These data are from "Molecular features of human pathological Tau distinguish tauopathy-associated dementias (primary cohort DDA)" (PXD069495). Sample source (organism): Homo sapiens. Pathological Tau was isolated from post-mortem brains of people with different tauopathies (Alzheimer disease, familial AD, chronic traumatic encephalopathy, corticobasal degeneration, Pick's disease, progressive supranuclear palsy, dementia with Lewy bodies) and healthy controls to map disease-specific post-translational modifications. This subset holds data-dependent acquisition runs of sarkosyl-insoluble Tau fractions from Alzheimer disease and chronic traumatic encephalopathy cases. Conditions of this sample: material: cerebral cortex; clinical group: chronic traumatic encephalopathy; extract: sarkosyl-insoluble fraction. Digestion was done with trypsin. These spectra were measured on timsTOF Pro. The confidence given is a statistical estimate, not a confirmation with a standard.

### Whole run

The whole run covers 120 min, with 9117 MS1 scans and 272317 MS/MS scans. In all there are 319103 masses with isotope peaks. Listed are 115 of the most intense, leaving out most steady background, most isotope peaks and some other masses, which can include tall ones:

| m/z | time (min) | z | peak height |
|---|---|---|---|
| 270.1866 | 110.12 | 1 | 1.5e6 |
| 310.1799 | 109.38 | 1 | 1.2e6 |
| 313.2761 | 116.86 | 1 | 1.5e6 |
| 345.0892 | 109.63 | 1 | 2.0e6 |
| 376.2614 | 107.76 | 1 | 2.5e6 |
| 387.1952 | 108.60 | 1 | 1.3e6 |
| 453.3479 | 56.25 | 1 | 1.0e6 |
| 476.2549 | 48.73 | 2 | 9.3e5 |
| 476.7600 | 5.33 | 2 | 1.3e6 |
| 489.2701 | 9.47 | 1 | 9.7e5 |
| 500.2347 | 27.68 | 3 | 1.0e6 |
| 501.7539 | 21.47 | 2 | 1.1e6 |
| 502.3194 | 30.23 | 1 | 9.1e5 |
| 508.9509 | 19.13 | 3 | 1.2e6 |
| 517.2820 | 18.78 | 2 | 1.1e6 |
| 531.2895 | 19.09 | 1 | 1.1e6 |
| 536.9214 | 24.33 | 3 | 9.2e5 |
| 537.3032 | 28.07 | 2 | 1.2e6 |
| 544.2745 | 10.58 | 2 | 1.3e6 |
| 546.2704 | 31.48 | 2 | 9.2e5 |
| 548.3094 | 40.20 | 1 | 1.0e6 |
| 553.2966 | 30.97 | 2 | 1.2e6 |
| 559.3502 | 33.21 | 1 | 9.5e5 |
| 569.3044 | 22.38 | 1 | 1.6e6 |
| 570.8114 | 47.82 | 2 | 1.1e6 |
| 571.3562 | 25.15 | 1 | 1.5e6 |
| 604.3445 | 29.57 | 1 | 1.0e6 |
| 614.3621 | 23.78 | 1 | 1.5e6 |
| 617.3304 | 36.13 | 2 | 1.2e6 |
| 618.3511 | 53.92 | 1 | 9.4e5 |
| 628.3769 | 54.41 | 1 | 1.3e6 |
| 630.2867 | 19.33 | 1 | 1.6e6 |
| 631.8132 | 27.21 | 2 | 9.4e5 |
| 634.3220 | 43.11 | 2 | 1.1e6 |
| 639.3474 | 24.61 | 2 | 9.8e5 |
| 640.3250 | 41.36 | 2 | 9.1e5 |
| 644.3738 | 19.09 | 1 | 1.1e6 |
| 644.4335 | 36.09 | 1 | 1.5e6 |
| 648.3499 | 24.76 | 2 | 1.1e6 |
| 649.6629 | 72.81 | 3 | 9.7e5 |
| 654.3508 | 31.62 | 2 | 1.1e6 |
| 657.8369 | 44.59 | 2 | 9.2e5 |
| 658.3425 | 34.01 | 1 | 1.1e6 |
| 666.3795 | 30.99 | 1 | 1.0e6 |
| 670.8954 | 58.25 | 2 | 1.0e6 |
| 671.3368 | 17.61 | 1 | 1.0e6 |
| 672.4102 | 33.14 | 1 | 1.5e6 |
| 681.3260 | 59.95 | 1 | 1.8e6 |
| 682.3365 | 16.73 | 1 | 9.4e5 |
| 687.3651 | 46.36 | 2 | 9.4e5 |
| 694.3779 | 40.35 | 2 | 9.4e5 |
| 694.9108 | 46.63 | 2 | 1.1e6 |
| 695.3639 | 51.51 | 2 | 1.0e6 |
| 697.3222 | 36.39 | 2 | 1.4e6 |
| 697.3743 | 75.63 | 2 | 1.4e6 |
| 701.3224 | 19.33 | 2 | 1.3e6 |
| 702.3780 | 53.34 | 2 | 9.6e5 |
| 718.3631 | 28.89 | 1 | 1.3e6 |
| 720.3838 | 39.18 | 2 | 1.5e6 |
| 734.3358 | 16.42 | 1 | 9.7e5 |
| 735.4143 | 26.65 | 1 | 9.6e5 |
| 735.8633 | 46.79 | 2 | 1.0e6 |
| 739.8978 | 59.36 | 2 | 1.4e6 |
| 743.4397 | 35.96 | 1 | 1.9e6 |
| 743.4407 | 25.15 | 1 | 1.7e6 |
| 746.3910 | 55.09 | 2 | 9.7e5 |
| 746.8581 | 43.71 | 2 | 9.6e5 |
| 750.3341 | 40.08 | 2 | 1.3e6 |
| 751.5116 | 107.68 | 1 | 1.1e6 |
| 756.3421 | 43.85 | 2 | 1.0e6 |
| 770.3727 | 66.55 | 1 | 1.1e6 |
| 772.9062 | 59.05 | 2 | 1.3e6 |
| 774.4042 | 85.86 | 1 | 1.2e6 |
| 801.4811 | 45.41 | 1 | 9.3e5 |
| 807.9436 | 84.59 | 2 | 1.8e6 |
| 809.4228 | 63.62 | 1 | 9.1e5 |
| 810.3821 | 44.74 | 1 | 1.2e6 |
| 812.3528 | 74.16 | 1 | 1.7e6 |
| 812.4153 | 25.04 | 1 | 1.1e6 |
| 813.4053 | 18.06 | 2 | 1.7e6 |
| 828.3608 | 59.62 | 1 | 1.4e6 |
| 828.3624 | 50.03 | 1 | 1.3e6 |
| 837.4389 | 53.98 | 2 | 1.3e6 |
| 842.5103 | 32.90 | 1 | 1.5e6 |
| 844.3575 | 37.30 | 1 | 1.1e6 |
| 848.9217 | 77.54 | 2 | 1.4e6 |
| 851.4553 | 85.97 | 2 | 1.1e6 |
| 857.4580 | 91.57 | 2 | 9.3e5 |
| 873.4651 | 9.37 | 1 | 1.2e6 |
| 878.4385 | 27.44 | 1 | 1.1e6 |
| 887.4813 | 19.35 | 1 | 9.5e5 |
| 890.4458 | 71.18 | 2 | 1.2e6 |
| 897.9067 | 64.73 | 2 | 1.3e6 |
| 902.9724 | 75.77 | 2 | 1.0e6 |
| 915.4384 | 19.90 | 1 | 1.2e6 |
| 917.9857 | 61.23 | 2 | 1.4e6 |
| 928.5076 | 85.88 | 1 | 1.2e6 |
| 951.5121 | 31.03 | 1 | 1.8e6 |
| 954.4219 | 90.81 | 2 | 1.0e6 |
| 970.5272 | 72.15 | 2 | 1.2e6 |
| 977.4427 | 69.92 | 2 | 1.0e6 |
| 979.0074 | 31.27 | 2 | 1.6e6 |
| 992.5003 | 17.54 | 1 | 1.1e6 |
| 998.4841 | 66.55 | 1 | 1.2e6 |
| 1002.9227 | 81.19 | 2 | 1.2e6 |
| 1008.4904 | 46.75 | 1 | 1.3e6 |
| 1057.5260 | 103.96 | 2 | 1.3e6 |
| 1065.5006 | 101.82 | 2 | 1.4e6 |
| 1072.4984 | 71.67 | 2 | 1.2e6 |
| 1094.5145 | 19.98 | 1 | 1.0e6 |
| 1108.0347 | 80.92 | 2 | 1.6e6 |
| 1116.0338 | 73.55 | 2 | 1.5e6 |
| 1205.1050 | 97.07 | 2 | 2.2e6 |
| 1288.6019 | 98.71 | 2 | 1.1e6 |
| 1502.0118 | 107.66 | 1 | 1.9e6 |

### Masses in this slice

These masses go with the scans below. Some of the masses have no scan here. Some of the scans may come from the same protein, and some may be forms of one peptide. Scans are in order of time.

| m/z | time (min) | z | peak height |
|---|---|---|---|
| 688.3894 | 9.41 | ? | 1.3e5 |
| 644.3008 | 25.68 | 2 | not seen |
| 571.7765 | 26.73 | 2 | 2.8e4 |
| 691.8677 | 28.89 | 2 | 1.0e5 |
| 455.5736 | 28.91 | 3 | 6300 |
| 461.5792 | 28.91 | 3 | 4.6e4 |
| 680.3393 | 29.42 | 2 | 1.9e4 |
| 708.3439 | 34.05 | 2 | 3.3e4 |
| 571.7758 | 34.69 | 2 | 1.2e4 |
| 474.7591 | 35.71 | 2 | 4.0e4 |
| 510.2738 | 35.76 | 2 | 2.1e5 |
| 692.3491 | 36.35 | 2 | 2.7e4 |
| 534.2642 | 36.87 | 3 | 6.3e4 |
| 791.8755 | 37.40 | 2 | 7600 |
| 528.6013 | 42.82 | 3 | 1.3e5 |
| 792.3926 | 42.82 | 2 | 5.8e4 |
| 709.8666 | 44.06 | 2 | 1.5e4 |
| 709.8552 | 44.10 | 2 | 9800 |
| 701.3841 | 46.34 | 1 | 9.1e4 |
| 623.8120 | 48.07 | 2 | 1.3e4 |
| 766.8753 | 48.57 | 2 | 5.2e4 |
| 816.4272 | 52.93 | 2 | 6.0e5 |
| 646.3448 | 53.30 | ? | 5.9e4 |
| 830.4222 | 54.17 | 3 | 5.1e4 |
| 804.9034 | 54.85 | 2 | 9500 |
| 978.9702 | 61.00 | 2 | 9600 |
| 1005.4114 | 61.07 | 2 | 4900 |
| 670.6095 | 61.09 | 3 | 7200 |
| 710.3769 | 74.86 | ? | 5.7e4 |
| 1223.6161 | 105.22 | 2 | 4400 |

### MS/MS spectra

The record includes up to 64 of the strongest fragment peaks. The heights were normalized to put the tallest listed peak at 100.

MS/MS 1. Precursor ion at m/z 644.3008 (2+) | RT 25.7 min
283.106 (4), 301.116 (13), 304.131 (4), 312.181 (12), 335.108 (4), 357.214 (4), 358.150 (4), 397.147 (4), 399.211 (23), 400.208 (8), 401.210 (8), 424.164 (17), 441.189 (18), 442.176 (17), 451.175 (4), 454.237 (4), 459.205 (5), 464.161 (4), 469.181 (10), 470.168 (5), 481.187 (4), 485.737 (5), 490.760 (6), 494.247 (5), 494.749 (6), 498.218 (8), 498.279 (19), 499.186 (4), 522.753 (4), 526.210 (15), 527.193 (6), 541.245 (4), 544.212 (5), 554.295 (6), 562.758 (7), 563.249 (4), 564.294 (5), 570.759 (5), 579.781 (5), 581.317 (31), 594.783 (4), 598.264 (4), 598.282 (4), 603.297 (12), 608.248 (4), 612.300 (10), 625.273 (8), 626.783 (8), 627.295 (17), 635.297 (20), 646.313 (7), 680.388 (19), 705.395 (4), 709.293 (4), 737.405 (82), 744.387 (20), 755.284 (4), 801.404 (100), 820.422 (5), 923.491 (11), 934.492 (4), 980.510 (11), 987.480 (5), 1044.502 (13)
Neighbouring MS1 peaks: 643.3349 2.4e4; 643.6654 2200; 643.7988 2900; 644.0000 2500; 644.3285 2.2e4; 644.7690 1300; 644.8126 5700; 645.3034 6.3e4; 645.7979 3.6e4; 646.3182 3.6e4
Sequence: ENGWGVM[Oxidation]VSHR 99%
Source protein: Gamma-enolase (ENO2, P09104)
Peaks accounted for: {"b3-H2O": 283.11, "b3": 301.12, "int. GVM[Oxidation]": 304.13, "y2": 312.18, "int. NGW": 358.15, "y3": 399.21, "y7^2": 401.21, "b4-H2O": 469.18, "b4-NH3": 470.17, "y8-NH3^2": 485.74, "y9-CH4SO^2": 490.76, "y8^2": 494.25, "y8^2 13C": 494.75, "y4": 498.28, "y9^2": 522.75, "b5-H2O": 526.21, "b5-NH3": 527.19, "b5": 544.21, "y10^2": 579.78, "y5-CH4SO": 581.32, "precursor-CH4SO^2": 612.30, "b6-H2O": 625.27, "y5-H2O": 627.30, "precursor-H2O^2": 635.30, "y6-CH4SO": 680.39, "y7-CH4SO": 737.41, "y6": 744.39, "y7": 801.40, "y8-CH4SO": 923.49, "y9-CH4SO": 980.51, "y8": 987.48, "y9": 1044.50}

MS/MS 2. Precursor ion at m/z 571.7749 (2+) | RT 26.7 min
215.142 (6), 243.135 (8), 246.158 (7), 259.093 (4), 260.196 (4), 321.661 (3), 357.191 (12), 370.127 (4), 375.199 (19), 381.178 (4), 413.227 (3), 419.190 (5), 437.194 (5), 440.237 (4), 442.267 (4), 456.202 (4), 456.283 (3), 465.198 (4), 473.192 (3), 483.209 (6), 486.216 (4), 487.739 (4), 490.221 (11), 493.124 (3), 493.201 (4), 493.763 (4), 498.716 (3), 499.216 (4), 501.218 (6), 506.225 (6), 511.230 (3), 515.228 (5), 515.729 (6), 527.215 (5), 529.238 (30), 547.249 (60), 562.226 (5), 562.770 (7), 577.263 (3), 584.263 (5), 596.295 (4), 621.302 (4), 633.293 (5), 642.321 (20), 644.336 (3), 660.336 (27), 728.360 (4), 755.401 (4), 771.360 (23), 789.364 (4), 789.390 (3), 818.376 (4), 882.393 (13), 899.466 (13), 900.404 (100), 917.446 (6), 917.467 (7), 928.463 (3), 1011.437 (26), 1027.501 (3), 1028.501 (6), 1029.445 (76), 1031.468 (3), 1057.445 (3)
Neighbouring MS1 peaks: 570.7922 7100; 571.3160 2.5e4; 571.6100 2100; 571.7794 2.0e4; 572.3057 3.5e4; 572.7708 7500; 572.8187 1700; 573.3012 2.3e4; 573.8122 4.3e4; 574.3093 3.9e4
Sequence: IEEE[Dehydrated]LGDEAR 75% / IEE[Dehydrated]ELGDEAR 10%
Positional isomers that this scan does not fully resolve.
Source protein: Gamma-enolase (ENO2, P09104)
Peaks accounted for (top candidate): {"a2": 215.14, "b2": 243.14, "y2": 246.16, "int. EE": 259.09, "y6-H2O^2": 321.66, "y3-H2O": 357.19, "int. EEE[Dehydrated]": 370.13, "y3": 375.20, "b4-H2O": 465.20, "y4-NH3": 473.19, "b4": 483.21, "y4": 490.22, "y9-H2O^2": 506.23, "y9^2": 515.23, "y5-H2O": 529.24, "y5": 547.25, "precursor-H2O^2": 562.77, "b5": 596.30, "y6-H2O": 642.32, "y6": 660.34, "y7": 771.36, "y8-H2O": 882.39, "y8": 900.40, "y9-H2O": 1011.44, "y9": 1029.45}

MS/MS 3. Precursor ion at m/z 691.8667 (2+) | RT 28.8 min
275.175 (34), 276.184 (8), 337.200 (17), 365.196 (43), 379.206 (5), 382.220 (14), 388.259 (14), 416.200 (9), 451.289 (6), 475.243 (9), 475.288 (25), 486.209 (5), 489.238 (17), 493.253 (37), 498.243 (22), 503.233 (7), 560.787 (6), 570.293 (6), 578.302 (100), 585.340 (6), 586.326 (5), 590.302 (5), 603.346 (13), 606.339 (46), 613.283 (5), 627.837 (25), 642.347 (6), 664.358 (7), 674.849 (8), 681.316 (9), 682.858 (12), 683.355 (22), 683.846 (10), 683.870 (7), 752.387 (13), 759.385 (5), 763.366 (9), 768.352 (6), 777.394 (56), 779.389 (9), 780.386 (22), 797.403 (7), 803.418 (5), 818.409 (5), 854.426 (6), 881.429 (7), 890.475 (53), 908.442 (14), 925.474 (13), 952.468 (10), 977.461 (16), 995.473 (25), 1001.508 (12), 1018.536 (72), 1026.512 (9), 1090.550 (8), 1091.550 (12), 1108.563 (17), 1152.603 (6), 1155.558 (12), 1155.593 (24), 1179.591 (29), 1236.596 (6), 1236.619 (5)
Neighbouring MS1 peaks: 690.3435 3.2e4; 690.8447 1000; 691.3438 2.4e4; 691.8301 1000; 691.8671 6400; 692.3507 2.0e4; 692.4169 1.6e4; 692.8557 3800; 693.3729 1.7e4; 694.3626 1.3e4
Sequence: GAVHQLC[Propionamide]QSLAGK 99%
Source protein: Dihydropteridine reductase (QDPR, P09417)
Peaks accounted for: {"y3": 275.18, "a4": 337.20, "b4": 365.20, "y4": 388.26, "int. QLC[Propionamide]": 416.20, "b5-H2O": 475.24, "y5": 475.29, "b9-H2O^2": 489.24, "b5": 493.25, "b9^2": 498.24, "int. LC[Propionamide]QS": 503.23, "y10^2": 578.30, "y6-H2O": 585.34, "y6-NH3": 586.33, "b11^2": 590.30, "y6": 603.35, "b6": 606.34, "y11^2": 627.84, "precursor-H2O^2": 682.86, "precursor-NH3^2": 683.36, "a7": 752.39, "y7-H2O": 759.39, "b7-NH3": 763.37, "y7": 777.39, "b7": 780.39, "y8": 890.48, "b8": 908.44, "b9-H2O": 977.46, "b9": 995.47, "y9-NH3": 1001.51, "y9": 1018.54, "b10-H2O": 1090.55, "b10-NH3": 1091.55, "b10": 1108.56, "y10": 1155.59, "b11": 1179.59, "b12": 1236.62}

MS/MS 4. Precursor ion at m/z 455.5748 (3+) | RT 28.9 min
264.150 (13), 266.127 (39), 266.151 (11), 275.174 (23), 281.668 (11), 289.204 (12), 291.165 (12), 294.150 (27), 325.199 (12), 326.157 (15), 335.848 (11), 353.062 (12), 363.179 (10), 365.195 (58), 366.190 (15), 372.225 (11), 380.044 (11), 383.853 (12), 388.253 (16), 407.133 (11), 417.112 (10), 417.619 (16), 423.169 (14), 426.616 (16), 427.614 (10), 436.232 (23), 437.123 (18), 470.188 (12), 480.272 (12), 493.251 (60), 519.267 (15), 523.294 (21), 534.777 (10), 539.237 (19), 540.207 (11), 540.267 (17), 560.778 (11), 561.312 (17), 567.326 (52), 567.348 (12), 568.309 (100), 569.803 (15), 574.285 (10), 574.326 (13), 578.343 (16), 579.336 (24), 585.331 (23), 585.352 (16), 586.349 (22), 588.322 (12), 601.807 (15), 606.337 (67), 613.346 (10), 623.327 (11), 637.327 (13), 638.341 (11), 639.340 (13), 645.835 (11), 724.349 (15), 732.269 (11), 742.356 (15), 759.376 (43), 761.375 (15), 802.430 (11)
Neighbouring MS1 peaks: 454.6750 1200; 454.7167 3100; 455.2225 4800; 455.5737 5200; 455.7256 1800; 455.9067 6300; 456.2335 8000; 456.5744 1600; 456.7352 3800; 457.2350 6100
Against scan 3, this peptide measures about 18.02 Da lighter. The peaks in common include that scan's b4, b5, b6, y3 and y4. Moved by the same mass: scan 3's y6 to 585.33, y7 to 759.38.
Sequence: GAVHQLC[Propionamide]QS[Dehydrated]LAGK 85%
Source protein: Dihydropteridine reductase (QDPR, P09417)
Peaks accounted for: {"y3": 275.17, "b4": 365.20, "y4": 388.25, "int. AVHQ": 436.23, "b5": 493.25, "y10-NH3^2": 560.78, "y6-H2O": 567.33, "y6-NH3": 568.31, "a6": 578.34, "y6": 585.33, "b6-H2O": 588.32, "b6": 606.34, "y12-NH3^2": 645.84, "y7-NH3": 742.36, "y7": 759.38}

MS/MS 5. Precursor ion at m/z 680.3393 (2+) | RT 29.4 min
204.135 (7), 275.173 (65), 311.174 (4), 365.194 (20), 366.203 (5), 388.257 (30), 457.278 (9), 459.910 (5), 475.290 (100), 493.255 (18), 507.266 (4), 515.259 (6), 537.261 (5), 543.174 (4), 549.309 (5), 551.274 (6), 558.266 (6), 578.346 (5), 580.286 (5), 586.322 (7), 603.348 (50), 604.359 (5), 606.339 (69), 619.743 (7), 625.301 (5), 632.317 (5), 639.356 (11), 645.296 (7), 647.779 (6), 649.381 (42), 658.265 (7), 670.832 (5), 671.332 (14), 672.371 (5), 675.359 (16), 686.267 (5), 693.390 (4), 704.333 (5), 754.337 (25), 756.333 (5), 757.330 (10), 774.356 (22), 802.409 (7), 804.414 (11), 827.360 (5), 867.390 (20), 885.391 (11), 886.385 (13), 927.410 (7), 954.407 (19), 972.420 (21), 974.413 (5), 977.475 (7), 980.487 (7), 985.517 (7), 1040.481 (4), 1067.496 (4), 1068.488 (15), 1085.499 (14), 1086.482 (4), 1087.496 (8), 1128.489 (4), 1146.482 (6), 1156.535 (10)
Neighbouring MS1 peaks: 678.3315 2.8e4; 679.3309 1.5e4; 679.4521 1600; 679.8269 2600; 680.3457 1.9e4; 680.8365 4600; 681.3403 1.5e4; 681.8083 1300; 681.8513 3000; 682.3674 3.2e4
Relative to scan 3, the neutral mass is about 23.05 Da lighter. Shared peaks include that scan's b4, b5, b6, y3, y4, y5 and y6. Moved by the same mass: scan 3's b7 to 757.33, b8 to 885.39, b9 to 972.42, b10 to 1085.50, b11 to 1156.54.
Sequence: GAVHQLC[Trioxidation]QSLAGK 90%
Source protein: Dihydropteridine reductase (QDPR, P09417)
Peaks accounted for: {"y2": 204.14, "y3": 275.17, "b4": 365.19, "y4": 388.26, "y5-H2O": 457.28, "y5": 475.29, "b5": 493.26, "y10-NH3^2": 558.27, "a6": 578.35, "y6-NH3": 586.32, "y6": 603.35, "b6": 606.34, "precursor-H2O^2": 671.33, "y7": 754.34, "b7": 757.33, "b8-H2O": 867.39, "b8": 885.39, "b9-H2O": 954.41, "b9": 972.42, "y9-H2O": 977.48, "b10-H2O": 1067.50, "b10-NH3": 1068.49, "b10": 1085.50, "b11": 1156.54}

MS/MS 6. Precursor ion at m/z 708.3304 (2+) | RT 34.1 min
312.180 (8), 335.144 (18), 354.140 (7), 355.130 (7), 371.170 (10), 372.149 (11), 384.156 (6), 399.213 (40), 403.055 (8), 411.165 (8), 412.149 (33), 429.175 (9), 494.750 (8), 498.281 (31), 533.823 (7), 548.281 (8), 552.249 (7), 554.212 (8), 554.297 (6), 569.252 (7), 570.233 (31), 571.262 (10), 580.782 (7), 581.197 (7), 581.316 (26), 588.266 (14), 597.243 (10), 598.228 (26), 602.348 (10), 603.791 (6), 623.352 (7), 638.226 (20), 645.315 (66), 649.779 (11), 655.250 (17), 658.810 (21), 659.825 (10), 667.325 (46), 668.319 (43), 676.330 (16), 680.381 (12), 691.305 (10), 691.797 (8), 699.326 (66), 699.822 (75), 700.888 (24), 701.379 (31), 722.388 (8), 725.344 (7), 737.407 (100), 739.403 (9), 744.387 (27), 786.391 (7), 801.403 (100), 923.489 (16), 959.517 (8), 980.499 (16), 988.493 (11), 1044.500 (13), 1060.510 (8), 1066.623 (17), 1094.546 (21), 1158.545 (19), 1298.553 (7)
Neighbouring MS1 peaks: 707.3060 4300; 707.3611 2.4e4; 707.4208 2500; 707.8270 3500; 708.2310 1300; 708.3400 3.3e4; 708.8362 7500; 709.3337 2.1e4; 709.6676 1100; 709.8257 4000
Compared with scan 1, this peptide measures about 128.06 Da heavier. Shared peaks include scan 1's y2, y3, y4, y6, y7 and y9. Moved by the same mass: scan 1's b3 to 429.18 (b4 here).
Sequence: QENGWGVM[Oxidation]VSHR 99%
Source protein: Gamma-enolase (ENO2, P09104)
Peaks accounted for: {"y2": 312.18, "b3-H2O": 354.14, "b3-NH3": 355.13, "b3": 372.15, "y3": 399.21, "b4-H2O": 411.17, "b4-NH3": 412.15, "b4": 429.18, "y4": 498.28, "y10-NH3^2": 571.26, "y5-CH4SO": 581.32, "b5-H2O": 597.24, "b5-NH3": 598.23, "y5": 645.32, "b6-NH3": 655.25, "precursor-CH4SO^2": 676.33, "y6-CH4SO": 680.38, "precursor-H2O^2": 699.33, "precursor-NH3^2": 699.82, "y7-CH4SO": 737.41, "y6": 744.39, "y7": 801.40, "y8-CH4SO": 923.49, "y9": 1044.50, "y10-CH4SO": 1094.55, "y10": 1158.55}

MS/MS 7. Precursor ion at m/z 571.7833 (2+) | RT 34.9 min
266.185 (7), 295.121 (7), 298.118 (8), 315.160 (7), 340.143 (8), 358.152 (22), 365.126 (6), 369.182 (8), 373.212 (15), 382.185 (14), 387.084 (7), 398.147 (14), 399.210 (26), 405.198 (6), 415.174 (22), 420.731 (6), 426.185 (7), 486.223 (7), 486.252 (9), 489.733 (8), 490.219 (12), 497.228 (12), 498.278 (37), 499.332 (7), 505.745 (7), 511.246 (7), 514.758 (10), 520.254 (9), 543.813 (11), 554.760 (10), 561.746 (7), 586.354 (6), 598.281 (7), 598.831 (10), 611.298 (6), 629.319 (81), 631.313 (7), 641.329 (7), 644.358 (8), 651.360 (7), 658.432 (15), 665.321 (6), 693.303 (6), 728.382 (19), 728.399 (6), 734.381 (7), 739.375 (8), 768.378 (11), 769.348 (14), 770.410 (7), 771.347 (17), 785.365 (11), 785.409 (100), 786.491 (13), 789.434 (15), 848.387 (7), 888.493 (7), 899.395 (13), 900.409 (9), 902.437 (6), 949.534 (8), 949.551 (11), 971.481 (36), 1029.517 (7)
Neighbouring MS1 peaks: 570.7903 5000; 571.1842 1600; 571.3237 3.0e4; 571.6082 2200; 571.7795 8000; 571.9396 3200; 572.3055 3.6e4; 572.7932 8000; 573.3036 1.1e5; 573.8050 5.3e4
Sequence: NGWGVMVSHR 99%
Source protein: Gamma-enolase (ENO2, P09104) (or a close relative)
Peaks accounted for: {"y5^2": 315.16, "b3-H2O": 340.14, "b3": 358.15, "y3-NH3": 382.19, "b4-NH3": 398.15, "y3": 399.21, "b4": 415.17, "y8^2": 486.25, "y4": 498.28, "y9-H2O^2": 505.75, "y9^2": 514.76, "y5-H2O": 611.30, "y5": 629.32, "y6": 728.38, "y7-NH3": 768.38, "y7": 785.41, "y8": 971.48}

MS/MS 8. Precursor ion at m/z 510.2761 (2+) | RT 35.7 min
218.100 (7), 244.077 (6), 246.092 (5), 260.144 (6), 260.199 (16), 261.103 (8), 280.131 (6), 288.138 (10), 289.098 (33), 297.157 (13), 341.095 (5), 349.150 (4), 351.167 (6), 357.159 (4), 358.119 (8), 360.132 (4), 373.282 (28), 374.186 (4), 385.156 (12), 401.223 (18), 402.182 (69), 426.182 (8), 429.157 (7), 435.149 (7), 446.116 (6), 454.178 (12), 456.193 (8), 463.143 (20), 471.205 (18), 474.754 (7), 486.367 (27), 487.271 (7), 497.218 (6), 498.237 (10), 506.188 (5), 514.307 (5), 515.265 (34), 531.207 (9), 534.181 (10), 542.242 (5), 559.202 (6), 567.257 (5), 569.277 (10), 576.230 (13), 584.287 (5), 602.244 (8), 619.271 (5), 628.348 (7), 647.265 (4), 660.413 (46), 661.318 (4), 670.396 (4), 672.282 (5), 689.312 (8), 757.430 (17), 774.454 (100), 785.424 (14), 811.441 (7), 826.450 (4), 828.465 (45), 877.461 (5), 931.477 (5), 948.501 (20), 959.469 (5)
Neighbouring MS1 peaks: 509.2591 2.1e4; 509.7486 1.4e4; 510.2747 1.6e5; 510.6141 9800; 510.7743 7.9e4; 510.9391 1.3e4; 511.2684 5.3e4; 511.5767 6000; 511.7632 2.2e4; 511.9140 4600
Sequence: AC[Propionamide]NC[Propionamide]LLLK 99%
Source protein: Gamma-enolase (ENO2, P09104) (or a close relative)
Peaks accounted for: {"b2": 246.09, "y2": 260.20, "b3": 360.13, "y3": 373.28, "int. C[Propionamide]LL": 401.22, "int. NC[Propionamide]L": 402.18, "int. C[Propionamide]NC[Propionamide]": 463.14, "y7^2": 474.75, "y4": 486.37, "a4": 506.19, "int. C[Propionamide]LLL": 514.31, "int. NC[Propionamide]LL": 515.27, "b4": 534.18, "int. C[Propionamide]NC[Propionamide]L": 576.23, "a5": 619.27, "b5": 647.27, "y5": 660.41, "y6-NH3": 757.43, "y6": 774.45, "y7-NH3": 931.48, "y7": 948.50}

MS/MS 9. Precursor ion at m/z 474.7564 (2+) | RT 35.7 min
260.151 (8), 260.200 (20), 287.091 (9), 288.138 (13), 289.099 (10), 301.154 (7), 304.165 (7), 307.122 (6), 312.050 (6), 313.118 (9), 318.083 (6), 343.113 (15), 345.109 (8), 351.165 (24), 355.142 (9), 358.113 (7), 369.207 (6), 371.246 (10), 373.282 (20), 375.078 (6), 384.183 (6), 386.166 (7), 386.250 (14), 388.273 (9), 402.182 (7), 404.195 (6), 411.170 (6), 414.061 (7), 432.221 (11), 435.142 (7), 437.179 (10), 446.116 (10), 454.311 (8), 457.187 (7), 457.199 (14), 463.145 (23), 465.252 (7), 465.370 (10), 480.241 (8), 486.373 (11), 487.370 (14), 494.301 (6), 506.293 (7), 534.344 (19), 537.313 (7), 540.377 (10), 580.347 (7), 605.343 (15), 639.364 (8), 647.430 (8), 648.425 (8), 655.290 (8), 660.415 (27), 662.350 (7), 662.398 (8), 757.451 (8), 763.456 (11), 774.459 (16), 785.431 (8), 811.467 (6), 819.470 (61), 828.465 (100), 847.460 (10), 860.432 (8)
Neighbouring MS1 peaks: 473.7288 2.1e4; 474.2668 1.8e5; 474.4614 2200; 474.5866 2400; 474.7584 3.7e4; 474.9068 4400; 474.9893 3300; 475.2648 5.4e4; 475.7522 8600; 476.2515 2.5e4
Compared with scan 8, this peptide measures about 71.04 Da lighter. Shared peaks include that scan's y2, y3, y4, y5 and y6. Shifted by that mass: that scan's b3 to 289.10 (b2 here), b4 to 463.15 (b3 here).
Sequence: C[Propionamide]NC[Propionamide]LLLK 98%
Source protein: Gamma-enolase (ENO2, P09104) (or a close relative)
Peaks accounted for: {"y2": 260.20, "b2": 289.10, "y3": 373.28, "a3": 435.14, "b3-NH3": 446.12, "b3": 463.15, "y4": 486.37, "y5": 660.42, "y6": 774.46}

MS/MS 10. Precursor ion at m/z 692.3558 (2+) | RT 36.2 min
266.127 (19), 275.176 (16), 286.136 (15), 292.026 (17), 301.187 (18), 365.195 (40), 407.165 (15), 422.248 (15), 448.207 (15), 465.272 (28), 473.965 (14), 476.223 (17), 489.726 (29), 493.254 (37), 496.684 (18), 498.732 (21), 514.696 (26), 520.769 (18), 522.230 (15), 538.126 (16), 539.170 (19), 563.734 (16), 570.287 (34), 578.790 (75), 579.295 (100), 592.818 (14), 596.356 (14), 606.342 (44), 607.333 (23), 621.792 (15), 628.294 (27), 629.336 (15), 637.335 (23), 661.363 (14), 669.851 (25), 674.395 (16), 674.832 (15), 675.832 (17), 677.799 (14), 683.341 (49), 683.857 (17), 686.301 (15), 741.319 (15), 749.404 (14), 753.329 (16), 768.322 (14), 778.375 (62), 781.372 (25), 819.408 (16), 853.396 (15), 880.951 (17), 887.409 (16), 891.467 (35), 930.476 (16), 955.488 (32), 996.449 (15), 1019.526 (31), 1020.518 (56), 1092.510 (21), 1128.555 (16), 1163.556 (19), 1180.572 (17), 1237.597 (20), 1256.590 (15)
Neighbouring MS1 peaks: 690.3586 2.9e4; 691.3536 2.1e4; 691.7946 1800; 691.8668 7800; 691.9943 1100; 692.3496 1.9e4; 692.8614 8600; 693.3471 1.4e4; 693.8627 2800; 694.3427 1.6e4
Compared with scan 3, this peptide measures about 0.98 Da heavier. Recurring here: scan 3's b4, b5, b6 and y3. Moved by the same mass, divided by the ion's charge: that scan's b9 to 996.45, b9^2 to 498.73, b11 to 1180.57, b12 to 1237.60, y7 to 778.38.
Sequence: GAVHQLC[Propionamide]Q[Deamidated]SLAGK 95%
Source protein: Dihydropteridine reductase (QDPR, P09417)
Peaks accounted for: {"y3": 275.18, "b4": 365.20, "b5-NH3": 476.22, "b9-H2O^2": 489.73, "b5": 493.25, "b9^2": 498.73, "y10-NH3^2": 570.29, "y10^2": 578.79, "y10^2 13C": 579.30, "b6": 606.34, "precursor-H2O^2": 683.34, "y7": 778.38, "y8": 891.47, "b9": 996.45, "y9": 1019.53, "b10-NH3": 1092.51, "b11-NH3": 1163.56, "b11": 1180.57, "b12": 1237.60}

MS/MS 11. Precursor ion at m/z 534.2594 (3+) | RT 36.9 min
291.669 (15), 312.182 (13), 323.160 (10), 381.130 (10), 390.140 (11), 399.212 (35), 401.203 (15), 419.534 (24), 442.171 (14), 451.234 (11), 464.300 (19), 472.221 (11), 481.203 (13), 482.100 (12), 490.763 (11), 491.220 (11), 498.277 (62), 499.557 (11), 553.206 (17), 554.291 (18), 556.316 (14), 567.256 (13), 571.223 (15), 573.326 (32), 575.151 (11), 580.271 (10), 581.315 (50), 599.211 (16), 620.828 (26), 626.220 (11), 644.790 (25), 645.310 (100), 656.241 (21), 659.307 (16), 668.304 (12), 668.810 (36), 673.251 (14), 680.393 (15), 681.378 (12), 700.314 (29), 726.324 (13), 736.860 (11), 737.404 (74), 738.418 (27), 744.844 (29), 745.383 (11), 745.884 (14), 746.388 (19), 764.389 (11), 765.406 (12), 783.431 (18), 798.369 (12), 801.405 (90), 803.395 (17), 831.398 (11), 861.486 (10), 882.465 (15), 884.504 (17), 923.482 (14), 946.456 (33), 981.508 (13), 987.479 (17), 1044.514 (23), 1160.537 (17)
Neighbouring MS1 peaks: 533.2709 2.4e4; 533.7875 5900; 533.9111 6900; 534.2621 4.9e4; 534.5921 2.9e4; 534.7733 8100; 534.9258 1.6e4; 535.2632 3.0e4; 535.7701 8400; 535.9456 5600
Against scan 6, this peptide measures about 185.11 Da heavier. Recurring here: scan 6's y2, y3, y4, y5, y7 and y9.
Sequence: LAQEN[Deamidated]GWGVM[Oxidation]VSHR 98%
Source protein: Gamma-enolase (ENO2, P09104)
Peaks accounted for: {"y2": 312.18, "y5^2": 323.16, "y3": 399.21, "y7^2": 401.20, "y4": 498.28, "y10^2": 580.27, "y5-CH4SO": 581.32, "y11^2": 644.79, "y5": 645.31, "y12-NH3^2": 700.31, "y7-CH4SO": 737.40, "y7": 801.41, "y8-CH4SO": 923.48, "y8": 987.48, "y9": 1044.51}

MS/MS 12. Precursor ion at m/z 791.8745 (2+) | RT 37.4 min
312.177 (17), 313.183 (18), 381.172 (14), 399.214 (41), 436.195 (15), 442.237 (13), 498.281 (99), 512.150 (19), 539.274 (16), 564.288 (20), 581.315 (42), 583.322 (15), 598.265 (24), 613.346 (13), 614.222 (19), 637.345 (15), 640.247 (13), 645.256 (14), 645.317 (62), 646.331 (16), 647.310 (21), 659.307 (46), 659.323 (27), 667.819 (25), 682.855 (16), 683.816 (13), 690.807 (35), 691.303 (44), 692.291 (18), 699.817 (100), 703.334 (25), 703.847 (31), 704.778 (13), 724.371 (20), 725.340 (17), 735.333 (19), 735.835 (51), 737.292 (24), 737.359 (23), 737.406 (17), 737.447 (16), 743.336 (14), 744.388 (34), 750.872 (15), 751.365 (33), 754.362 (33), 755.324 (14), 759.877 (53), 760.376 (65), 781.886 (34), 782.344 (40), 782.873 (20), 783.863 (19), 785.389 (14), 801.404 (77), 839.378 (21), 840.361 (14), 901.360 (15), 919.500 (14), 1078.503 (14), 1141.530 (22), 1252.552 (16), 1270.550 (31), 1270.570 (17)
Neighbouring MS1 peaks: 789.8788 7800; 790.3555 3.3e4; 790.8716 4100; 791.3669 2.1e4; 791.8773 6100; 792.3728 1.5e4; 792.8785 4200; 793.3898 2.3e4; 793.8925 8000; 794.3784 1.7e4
Compared with scan 11, the neutral mass is about 18.02 Da lighter. Shared peaks include that scan's y2, y3, y4, y5 and y7.
Sequence: LAQEN[Ammonia-loss]GWGVM[Oxidation]VSHR 70%
Source protein: Gamma-enolase (ENO2, P09104), if the peptide is right
Peaks accounted for: {"y2": 312.18, "b3": 313.18, "y3": 399.21, "b4": 442.24, "y4": 498.28, "y5-CH4SO": 581.32, "y5": 645.32, "y12-CH4SO^2": 667.82, "y12-H2O^2": 690.81, "y12-NH3^2": 691.30, "y12^2": 699.82, "y13-CH4SO^2": 703.33, "y13^2": 735.33, "y7-CH4SO": 737.41, "y6": 744.39, "precursor-CH4SO^2": 759.88, "precursor-CH4SO^2 13C": 760.38, "b7": 782.34, "precursor-H2O^2": 782.87, "y7": 801.40, "b8": 839.38, "y10": 1141.53, "y11-H2O": 1252.55, "y11": 1270.57}

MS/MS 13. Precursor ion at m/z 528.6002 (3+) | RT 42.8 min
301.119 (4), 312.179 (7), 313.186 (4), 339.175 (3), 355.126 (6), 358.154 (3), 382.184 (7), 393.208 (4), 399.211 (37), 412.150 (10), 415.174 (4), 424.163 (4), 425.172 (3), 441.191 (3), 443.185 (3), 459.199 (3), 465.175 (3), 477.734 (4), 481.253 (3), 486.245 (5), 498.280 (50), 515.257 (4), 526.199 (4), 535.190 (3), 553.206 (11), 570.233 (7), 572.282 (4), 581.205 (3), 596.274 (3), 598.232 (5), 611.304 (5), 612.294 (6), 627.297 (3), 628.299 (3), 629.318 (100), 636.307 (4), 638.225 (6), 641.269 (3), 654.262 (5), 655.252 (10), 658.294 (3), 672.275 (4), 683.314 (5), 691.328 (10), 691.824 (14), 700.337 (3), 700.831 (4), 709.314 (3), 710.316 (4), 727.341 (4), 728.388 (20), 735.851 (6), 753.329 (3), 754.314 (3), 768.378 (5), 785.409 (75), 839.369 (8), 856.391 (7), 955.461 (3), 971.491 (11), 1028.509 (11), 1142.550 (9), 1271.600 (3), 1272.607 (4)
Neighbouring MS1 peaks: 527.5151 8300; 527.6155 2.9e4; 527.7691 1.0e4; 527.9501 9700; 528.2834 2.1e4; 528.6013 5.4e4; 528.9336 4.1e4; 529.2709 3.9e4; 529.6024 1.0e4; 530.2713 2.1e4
Relative to scan 7, the neutral mass is about 441.23 Da heavier. Recurring here: scan 7's y3, y4, y5, y6, y7, y8 and y8^2. Shifted by that mass: scan 7's b4 to 856.39 (b8 here).
Sequence: LAQENGWGVMVSHR 99%
Source protein: Gamma-enolase (ENO2, P09104)
Peaks accounted for: {"y2": 312.18, "b3": 313.19, "int. NGW": 358.15, "y3-NH3": 382.18, "y7^2": 393.21, "y3": 399.21, "int. NGWG": 415.17, "y8-NH3^2": 477.73, "y4-NH3": 481.25, "y8^2": 486.25, "y4": 498.28, "b6-NH3": 596.27, "y5-H2O": 611.30, "y5-NH3": 612.29, "y11-H2O^2": 627.30, "y5": 629.32, "y11^2": 636.31, "y12-H2O^2": 691.33, "y12-NH3^2": 691.82, "y12^2": 700.34, "y13-NH3^2": 727.34, "y6": 728.39, "y13^2": 735.85, "y7-NH3": 768.38, "y7": 785.41, "b8-NH3": 839.37, "b8": 856.39, "b9": 955.46, "y8": 971.49, "y9": 1028.51, "y10": 1142.55, "y11": 1271.60, "b12": 1272.61}

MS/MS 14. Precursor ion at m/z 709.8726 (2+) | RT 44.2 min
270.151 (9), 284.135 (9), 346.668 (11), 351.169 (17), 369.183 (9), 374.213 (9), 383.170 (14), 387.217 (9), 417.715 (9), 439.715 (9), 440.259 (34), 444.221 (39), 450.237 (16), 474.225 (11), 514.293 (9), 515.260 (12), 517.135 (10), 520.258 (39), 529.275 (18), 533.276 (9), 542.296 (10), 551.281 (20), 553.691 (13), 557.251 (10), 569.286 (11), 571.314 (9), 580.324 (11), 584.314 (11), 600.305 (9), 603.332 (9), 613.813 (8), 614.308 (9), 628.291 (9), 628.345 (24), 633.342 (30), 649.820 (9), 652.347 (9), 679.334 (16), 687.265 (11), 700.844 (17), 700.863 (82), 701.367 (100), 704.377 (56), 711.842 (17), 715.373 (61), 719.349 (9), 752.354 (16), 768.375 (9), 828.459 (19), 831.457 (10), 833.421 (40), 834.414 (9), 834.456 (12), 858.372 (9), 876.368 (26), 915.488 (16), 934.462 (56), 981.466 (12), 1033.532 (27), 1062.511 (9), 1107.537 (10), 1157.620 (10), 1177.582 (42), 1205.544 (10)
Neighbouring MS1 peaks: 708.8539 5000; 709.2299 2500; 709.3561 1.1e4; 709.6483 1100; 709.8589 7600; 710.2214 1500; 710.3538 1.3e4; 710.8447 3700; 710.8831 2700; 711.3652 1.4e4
Sequence: QIGSVTEAIQAC[Propionamide]K 99%
Source protein: Gamma-enolase (ENO2, P09104)
Peaks accounted for: {"b4-NH3": 369.18, "y4": 520.26, "b6-NH3": 569.29, "y5": 633.34, "precursor-H2O^2": 700.86, "precursor-NH3^2": 701.37, "y6": 704.38, "b7": 715.37, "b8-H2O": 768.38, "y7": 833.42, "y8": 934.46, "y9": 1033.53, "y11": 1177.58}

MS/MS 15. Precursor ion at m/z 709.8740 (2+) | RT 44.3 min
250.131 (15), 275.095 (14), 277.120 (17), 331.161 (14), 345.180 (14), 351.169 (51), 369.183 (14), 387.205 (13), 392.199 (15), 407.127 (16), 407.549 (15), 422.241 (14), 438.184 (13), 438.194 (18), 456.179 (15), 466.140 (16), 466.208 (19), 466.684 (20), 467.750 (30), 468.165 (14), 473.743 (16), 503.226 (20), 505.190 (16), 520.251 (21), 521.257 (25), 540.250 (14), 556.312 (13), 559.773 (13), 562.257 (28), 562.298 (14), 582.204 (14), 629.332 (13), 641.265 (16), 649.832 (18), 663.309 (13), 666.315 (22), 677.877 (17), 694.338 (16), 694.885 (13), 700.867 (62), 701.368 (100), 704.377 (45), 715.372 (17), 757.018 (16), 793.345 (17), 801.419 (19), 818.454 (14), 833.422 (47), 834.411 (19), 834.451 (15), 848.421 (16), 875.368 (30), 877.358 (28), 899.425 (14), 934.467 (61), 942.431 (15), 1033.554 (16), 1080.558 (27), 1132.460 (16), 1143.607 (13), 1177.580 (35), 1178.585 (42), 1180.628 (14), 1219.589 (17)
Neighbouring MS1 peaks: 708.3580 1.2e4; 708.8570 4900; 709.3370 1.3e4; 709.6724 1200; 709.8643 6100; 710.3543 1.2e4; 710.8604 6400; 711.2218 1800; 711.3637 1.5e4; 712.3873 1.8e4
The same precursor as scan 14 and at about the same time. Recurring here: scan 14's b7, y4, y6, y7, y8, y9 and y11.
Sequence: QIGSVTEAIQAC[Propionamide]K 99%
Source protein: Gamma-enolase (ENO2, P09104)
Peaks accounted for: {"int. GSVT": 345.18, "b4-NH3": 369.18, "y3": 392.20, "y4-NH3": 503.23, "y4": 520.25, "precursor-H2O^2": 700.87, "precursor-NH3^2": 701.37, "y6": 704.38, "b7": 715.37, "y7": 833.42, "y8": 934.47, "y9": 1033.55, "b11-H2O": 1080.56, "y11": 1177.58, "y11 13C": 1178.59}

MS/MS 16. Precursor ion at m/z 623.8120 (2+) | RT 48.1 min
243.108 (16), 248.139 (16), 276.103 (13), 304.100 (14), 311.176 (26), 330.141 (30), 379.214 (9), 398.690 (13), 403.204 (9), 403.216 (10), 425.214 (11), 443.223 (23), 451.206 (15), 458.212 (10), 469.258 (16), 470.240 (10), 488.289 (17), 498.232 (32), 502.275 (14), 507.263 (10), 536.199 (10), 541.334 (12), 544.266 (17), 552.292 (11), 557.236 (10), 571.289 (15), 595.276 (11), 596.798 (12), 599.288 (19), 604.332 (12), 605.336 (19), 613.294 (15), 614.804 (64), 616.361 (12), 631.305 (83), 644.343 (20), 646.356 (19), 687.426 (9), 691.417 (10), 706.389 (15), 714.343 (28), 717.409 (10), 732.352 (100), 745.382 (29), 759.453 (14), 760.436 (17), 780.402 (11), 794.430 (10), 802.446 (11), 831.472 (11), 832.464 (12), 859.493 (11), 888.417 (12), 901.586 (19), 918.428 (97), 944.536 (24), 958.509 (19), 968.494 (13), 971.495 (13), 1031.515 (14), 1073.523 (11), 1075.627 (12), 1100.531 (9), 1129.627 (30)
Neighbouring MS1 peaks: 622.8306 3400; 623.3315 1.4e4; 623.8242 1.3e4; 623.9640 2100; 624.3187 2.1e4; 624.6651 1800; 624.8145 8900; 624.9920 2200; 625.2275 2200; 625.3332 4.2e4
Sequence: QSIWTSTISSH 99%
Source protein: Dihydropteridine reductase (QDPR, P09417)
Peaks accounted for: {"y2": 243.11, "y3": 330.14, "int. TSTI": 403.22, "y4-H2O": 425.21, "y4": 443.22, "b4-NH3": 498.23, "y5": 544.27, "b5-NH3": 599.29, "y6-H2O": 613.29, "precursor-H2O^2": 614.80, "y6": 631.31, "y7-H2O": 714.34, "y7": 732.35, "y8": 918.43, "y9": 1031.52, "b10-H2O": 1073.52, "y10-H2O": 1100.53}

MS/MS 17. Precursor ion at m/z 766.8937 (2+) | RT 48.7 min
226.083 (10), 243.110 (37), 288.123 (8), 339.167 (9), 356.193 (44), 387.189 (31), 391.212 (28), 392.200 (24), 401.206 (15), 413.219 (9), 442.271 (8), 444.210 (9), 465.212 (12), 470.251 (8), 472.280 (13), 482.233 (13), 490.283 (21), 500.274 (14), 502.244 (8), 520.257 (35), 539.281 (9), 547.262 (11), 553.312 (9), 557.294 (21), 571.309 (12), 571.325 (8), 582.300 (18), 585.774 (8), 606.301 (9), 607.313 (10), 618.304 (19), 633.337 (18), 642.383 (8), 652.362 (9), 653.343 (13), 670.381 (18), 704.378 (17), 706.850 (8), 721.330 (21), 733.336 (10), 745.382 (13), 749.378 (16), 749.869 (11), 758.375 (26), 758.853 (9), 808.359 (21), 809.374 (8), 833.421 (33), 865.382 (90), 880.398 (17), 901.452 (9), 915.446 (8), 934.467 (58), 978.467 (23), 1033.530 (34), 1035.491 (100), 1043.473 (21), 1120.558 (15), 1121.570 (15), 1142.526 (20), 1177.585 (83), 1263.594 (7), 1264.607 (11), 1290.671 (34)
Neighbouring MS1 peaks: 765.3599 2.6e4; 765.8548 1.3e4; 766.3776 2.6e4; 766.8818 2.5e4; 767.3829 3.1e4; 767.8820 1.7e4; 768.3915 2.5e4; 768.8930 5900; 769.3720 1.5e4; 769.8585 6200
Compared with scan 15, the neutral mass is about 114.04 Da heavier. Recurring here: scan 15's y3, y4, y6, y7, y8 and y11.
Sequence: NQIGSVTEAIQAC[Propionamide]K 99%
Source protein: Gamma-enolase (ENO2, P09104)
Peaks accounted for: {"b2-NH3": 226.08, "b2": 243.11, "b3-NH3": 339.17, "b3": 356.19, "y3": 392.20, "int. VTEA": 401.21, "b4": 413.22, "b5-H2O": 482.23, "y4-H2O": 502.24, "y4": 520.26, "b6-NH3": 582.30, "y5": 633.34, "y6": 704.38, "precursor-NH3^2": 758.38, "y7": 833.42, "y8": 934.47, "y9": 1033.53, "y10": 1120.56, "y10 13C": 1121.57, "y11": 1177.59, "y12": 1290.67}

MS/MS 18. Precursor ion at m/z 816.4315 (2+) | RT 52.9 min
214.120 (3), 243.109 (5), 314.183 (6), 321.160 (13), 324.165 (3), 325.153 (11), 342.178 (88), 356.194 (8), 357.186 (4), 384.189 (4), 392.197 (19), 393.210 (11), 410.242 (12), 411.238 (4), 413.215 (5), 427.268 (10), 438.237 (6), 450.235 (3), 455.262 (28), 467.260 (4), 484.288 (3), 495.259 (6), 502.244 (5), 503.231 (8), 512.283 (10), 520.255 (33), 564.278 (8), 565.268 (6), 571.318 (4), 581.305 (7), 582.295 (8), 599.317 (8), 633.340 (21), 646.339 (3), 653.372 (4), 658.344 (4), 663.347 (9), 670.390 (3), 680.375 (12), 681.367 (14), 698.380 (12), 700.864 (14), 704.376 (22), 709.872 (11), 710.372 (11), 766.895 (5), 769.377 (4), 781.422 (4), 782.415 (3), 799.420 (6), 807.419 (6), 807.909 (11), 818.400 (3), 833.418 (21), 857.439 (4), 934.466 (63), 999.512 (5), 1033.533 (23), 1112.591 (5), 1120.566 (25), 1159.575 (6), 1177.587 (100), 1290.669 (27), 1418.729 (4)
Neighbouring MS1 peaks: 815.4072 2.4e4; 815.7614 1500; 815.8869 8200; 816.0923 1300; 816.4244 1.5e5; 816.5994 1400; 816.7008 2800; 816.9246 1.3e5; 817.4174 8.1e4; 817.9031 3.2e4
Relative to scan 17, the neutral mass is about 99.08 Da heavier. Recurring here: that scan's y5, y6, y7, y8, y9, y10, y11 and y12. Moved by the same mass: that scan's b2 to 342.18 (b3 here), b3 to 455.26 (b4 here), b4 to 512.28 (b5 here).
Sequence: VNQIGSVTEAIQAC[Propionamide]K 99%
Source protein: Gamma-enolase (ENO2, P09104)
Peaks accounted for: {"b2": 214.12, "int. NQ": 243.11, "a3": 314.18, "y2": 321.16, "b3-H2O": 324.17, "b3-NH3": 325.15, "b3": 342.18, "int. NQI": 356.19, "y3": 392.20, "int. NQIG": 413.22, "a4": 427.27, "b4-NH3": 438.24, "b4": 455.26, "a5": 484.29, "b5-NH3": 495.26, "y4-H2O": 502.24, "y4-NH3": 503.23, "b5": 512.28, "y4": 520.26, "a6": 571.32, "b6-H2O": 581.31, "b6-NH3": 582.30, "b6": 599.32, "y5": 633.34, "a7": 670.39, "b7-H2O": 680.38, "b7-NH3": 681.37, "b7": 698.38, "y13-H2O^2": 700.86, "y6": 704.38, "y13^2": 709.87, "y13^2 13C": 710.37, "y14^2": 766.90, "b8-H2O": 781.42, "b8-NH3": 782.42, "precursor-H2O^2": 807.42, "precursor-NH3^2": 807.91, "y7": 833.42, "y8": 934.47, "b10": 999.51, "y9": 1033.53, "b11": 1112.59, "y10": 1120.57, "y11-H2O": 1159.58, "y11": 1177.59, "y12": 1290.67, "y13": 1418.73}

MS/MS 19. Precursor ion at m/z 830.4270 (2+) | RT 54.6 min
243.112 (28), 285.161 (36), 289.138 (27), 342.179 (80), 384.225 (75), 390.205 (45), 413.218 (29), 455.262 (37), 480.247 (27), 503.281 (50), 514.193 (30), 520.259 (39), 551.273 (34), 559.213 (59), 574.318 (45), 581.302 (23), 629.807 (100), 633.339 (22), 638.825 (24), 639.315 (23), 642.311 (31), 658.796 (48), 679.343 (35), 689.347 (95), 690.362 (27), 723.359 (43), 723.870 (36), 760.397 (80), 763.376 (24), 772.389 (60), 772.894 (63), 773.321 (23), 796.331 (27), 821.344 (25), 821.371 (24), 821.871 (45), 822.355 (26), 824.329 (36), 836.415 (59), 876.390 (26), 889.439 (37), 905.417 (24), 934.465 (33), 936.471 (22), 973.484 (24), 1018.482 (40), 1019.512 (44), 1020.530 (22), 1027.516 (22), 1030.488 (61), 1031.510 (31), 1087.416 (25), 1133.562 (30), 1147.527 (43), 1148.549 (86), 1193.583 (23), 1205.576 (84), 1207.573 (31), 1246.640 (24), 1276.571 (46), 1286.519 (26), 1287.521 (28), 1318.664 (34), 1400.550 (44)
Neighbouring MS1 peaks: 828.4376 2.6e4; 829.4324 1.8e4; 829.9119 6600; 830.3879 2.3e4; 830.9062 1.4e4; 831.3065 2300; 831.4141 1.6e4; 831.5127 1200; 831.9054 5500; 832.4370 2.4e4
Against scan 18, the neutral mass is about 27.99 Da heavier. The peaks in common include scan 18's b3, b4, y4, y5 and y8. Shifted by that mass, divided by the ion's charge: that scan's b10 to 1027.52, y10 to 1148.55, y11 to 1205.58, y12 to 1318.66, y13^2 to 723.87.
Sequence: VNQIGS[Formyl]VTEAIQAC[Propionamide]K 70% / VNQIGSVT[Formyl]EAIQAC[Propionamide]K 5%
Positional isomers that this scan does not fully resolve.
Source protein: Gamma-enolase (ENO2, P09104), if the peptide is right
Peaks accounted for (top candidate): {"b3": 342.18, "int. AIQA": 384.23, "int. NQIG": 413.22, "b4": 455.26, "y4": 520.26, "y5": 633.34, "y13^2": 723.87, "y14-NH3^2": 772.39, "y14-NH3^2 13C": 772.89, "y8": 934.47, "b10": 1027.52, "y10": 1148.55, "y11": 1205.58, "y12": 1318.66}

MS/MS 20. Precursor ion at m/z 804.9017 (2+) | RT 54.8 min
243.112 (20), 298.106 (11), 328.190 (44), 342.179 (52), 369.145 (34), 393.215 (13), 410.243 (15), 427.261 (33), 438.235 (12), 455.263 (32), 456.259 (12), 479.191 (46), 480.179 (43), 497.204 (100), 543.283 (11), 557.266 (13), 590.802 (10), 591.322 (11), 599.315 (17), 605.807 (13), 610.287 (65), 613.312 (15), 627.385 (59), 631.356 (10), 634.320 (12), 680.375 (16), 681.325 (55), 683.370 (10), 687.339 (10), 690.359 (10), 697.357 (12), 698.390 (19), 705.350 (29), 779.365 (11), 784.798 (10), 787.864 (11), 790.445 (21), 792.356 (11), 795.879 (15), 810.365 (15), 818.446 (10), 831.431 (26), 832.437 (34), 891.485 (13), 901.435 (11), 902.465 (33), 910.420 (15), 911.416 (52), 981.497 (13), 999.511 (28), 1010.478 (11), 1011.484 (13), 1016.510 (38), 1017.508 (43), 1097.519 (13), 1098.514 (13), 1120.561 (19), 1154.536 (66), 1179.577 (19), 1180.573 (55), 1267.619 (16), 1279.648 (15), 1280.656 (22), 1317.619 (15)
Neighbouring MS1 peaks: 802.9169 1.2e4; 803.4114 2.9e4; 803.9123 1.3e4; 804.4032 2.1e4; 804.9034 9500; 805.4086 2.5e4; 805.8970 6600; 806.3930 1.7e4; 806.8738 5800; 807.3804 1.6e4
Relative to scan 18, the neutral mass is about 23.06 Da lighter. Recurring here: scan 18's b3, b4, b6, b7 and b10. Shifted by that mass: that scan's y2 to 298.11, y3 to 369.15, y4 to 497.20, y5 to 610.29, y6 to 681.33.
Sequence: VNQIGSVTEAIQAC[Trioxidation]K 90%
Source protein: Gamma-enolase (ENO2, P09104)
Peaks accounted for: {"y2": 298.11, "b3": 342.18, "y3": 369.15, "b4-NH3": 438.24, "b4": 455.26, "y4-H2O": 479.19, "y4-NH3": 480.18, "y4": 497.20, "b6": 599.32, "y5": 610.29, "y12^2": 634.32, "b7-H2O": 680.38, "y6": 681.33, "b7": 698.39, "y7-H2O": 792.36, "y7": 810.37, "y8": 911.42, "b10-H2O": 981.50, "b10": 999.51, "y9": 1010.48, "y9 13C": 1011.48, "y10": 1097.52, "y10 13C": 1098.51, "y11": 1154.54, "y12": 1267.62}

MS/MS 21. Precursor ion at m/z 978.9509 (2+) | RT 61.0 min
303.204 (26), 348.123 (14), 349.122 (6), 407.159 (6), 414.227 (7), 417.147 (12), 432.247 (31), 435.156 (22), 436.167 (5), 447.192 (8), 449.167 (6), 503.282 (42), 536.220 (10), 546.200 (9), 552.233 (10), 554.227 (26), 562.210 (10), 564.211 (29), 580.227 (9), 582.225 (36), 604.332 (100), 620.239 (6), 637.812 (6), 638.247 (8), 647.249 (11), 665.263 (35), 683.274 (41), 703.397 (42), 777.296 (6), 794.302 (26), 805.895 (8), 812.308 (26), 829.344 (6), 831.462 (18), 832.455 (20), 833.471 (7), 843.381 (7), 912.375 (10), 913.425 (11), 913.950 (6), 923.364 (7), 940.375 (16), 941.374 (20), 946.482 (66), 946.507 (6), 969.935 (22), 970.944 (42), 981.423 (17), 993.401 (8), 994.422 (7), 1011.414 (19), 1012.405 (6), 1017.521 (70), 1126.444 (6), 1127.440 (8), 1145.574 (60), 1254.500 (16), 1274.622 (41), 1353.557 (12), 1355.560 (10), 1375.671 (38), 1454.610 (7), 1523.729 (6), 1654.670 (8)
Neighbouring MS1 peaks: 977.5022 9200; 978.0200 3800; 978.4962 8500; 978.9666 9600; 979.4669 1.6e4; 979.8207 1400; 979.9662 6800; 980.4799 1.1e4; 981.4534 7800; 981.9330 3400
Sequence: MTDSFTEQADQVTAEVGK 99%
Source protein: Dihydropteridine reductase (QDPR, P09417)
Peaks accounted for: {"y3": 303.20, "b3": 348.12, "a4": 407.16, "y4-H2O": 414.23, "b4-H2O": 417.15, "y4": 432.25, "b4": 435.16, "y5": 503.28, "a5": 554.23, "b5-H2O": 564.21, "b5": 582.23, "y6": 604.33, "y12^2": 637.81, "b6-H2O": 665.26, "b6": 683.27, "y7": 703.40, "b7-H2O": 794.30, "b7": 812.31, "y8": 831.46, "a8": 912.38, "y17^2": 913.43, "b8": 940.38, "y9": 946.48, "precursor-H2O^2": 969.94, "b9-H2O": 993.40, "b9": 1011.41, "y10": 1017.52, "b10": 1126.44, "b10 13C": 1127.44, "y11": 1145.57, "b11": 1254.50, "y12": 1274.62, "b12": 1353.56, "y13": 1375.67, "b13": 1454.61, "b15": 1654.67}

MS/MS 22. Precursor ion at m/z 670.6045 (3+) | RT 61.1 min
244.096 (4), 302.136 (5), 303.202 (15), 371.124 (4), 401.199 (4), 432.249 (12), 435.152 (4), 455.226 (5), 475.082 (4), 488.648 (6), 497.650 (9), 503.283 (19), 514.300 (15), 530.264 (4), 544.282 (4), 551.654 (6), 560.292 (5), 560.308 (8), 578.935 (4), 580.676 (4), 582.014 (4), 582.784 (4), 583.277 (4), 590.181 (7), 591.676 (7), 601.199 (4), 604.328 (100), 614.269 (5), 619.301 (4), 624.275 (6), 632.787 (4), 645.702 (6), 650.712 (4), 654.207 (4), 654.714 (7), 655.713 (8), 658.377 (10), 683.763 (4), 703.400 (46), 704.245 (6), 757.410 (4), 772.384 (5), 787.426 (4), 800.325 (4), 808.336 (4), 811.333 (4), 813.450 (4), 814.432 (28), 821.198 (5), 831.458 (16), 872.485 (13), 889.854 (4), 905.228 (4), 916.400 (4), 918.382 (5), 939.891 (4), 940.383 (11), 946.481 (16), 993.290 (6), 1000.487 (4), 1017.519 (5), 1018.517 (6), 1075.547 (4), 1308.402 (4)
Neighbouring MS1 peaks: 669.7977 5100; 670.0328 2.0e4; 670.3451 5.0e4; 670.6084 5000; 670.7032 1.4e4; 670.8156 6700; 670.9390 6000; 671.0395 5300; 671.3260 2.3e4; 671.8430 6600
Compared with scan 21, this peptide measures about 52.90 Da heavier. Recurring here: that scan's y3, y4, y5, y6, y7, y8, y9 and y10. Shifted by that mass, divided by the ion's charge: that scan's b8 to 993.29, y17^2 to 939.89.
Sequence: MTDSFTEQADQVTAEVGK plus an iron(III) ion in place of three protons (+52.911 Da), site not determined 90%
Source protein: Dihydropteridine reductase (QDPR, P09417)
Peaks accounted for: {"int. TAE": 302.14, "y3": 303.20, "y4": 432.25, "b4": 435.15, "y5": 503.28, "y6": 604.33, "y7": 703.40, "y8-H2O": 813.45, "y8-NH3": 814.43, "y8": 831.46, "y17^2": 939.89, "y9": 946.48, "b8": 993.29, "y10-NH3": 1000.49, "y10": 1017.52, "y10 13C": 1018.52}

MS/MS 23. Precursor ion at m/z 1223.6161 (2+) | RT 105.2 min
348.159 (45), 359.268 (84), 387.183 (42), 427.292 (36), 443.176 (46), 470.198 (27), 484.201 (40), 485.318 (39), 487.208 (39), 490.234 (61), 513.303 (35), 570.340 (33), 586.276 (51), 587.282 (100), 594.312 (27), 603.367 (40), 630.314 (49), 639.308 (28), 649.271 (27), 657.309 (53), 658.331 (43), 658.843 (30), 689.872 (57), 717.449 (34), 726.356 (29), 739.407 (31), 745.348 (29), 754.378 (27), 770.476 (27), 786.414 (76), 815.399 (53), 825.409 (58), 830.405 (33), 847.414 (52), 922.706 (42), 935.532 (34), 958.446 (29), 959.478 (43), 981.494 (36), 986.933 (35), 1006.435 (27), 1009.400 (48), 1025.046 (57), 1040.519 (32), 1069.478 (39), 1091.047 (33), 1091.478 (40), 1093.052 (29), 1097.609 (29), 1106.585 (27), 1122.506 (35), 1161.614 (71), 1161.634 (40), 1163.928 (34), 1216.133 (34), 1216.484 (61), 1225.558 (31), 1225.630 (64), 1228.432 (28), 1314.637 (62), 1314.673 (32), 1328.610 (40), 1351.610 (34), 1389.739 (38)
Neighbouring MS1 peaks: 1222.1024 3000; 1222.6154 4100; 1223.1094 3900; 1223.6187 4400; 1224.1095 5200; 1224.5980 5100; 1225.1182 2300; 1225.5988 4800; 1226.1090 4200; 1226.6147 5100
Sequence: NWWVASVDVVEN[Deamidated]EEASASIIVK 40%
Source protein: Dihydropteridine reductase (QDPR, P09417), if the peptide is right
Peaks accounted for: {"y3": 359.27, "b3": 487.21, "b4": 586.28, "b5-H2O": 639.31, "b5": 657.31, "y7": 717.45, "y8-H2O": 770.48, "b7-H2O": 825.41, "b8": 958.45, "y11": 1161.61}

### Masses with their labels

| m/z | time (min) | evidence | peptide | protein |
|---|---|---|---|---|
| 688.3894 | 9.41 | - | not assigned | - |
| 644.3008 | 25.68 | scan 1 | ENGWGVM[Oxidation]VSHR | ENO2 |
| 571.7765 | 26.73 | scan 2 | IEEE[Dehydrated]LGDEAR (site uncertain) | ENO2 |
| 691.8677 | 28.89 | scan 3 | GAVHQLC[Propionamide]QSLAGK | QDPR |
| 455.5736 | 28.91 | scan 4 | GAVHQLC[Propionamide]QS[Dehydrated]LAGK | QDPR |
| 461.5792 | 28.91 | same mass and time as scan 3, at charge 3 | GAVHQLC[Propionamide]QSLAGK | QDPR |
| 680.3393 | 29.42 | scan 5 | GAVHQLC[Trioxidation]QSLAGK | QDPR |
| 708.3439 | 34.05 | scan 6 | QENGWGVM[Oxidation]VSHR | ENO2 |
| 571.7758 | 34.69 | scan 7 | NGWGVMVSHR | ENO2 (or a close relative) |
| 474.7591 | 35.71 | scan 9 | C[Propionamide]NC[Propionamide]LLLK | ENO2 (or a close relative) |
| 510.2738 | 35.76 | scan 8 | AC[Propionamide]NC[Propionamide]LLLK | ENO2 (or a close relative) |
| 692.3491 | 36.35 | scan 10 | GAVHQLC[Propionamide]Q[Deamidated]SLAGK | QDPR |
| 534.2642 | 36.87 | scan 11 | LAQEN[Deamidated]GWGVM[Oxidation]VSHR | ENO2 |
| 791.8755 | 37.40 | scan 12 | LAQEN[Ammonia-loss]GWGVM[Oxidation]VSHR (uncertain) | ENO2, if the peptide is right |
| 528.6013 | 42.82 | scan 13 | LAQENGWGVMVSHR | ENO2 |
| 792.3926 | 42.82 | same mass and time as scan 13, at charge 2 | LAQENGWGVMVSHR | ENO2 |
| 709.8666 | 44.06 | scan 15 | QIGSVTEAIQAC[Propionamide]K | ENO2 |
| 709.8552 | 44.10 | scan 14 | QIGSVTEAIQAC[Propionamide]K | ENO2 |
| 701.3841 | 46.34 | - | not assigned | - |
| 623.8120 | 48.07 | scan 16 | QSIWTSTISSH | QDPR |
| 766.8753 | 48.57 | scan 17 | NQIGSVTEAIQAC[Propionamide]K | ENO2 |
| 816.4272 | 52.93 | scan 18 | VNQIGSVTEAIQAC[Propionamide]K | ENO2 |
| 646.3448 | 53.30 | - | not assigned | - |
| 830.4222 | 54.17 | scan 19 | VNQIGS[Formyl]VTEAIQAC[Propionamide]K (uncertain) | ENO2, if the peptide is right |
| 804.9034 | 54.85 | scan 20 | VNQIGSVTEAIQAC[Trioxidation]K | ENO2 |
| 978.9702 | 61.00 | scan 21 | MTDSFTEQADQVTAEVGK | QDPR |
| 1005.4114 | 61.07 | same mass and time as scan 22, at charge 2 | MTDSFTEQADQVTAEVGK with an iron(III) ion in place of three protons (+52.911 Da) (unlocalised) | QDPR |
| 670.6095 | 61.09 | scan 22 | MTDSFTEQADQVTAEVGK, carrying an iron(III) ion in place of three protons (+52.911 Da) at an undetermined site | QDPR |
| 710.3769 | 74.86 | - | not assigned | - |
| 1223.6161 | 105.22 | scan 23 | NWWVASVDVVEN[Deamidated]EEASASIIVK (only a guess) | QDPR, if the peptide is right |

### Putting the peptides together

- Scans 1, 2, 6, 7, 8, 9, 11, 13, 14, 15, 17, 18 and 20: 10 peptides of Gamma-enolase (ENO2, P09104). These scans cover residues 336-372 and 413-422 of its 434 residues. 3 of the peptides could also come from a close relative. Scans 12 and 19 may belong here too.
- Scans 3, 4, 5, 10, 16, 21 and 22: 3 peptides of Dihydropteridine reductase (QDPR, P09417). These scans cover residues 56-73, 110-120 and 155-167 of its 244 residues. Scan 23 may belong here too.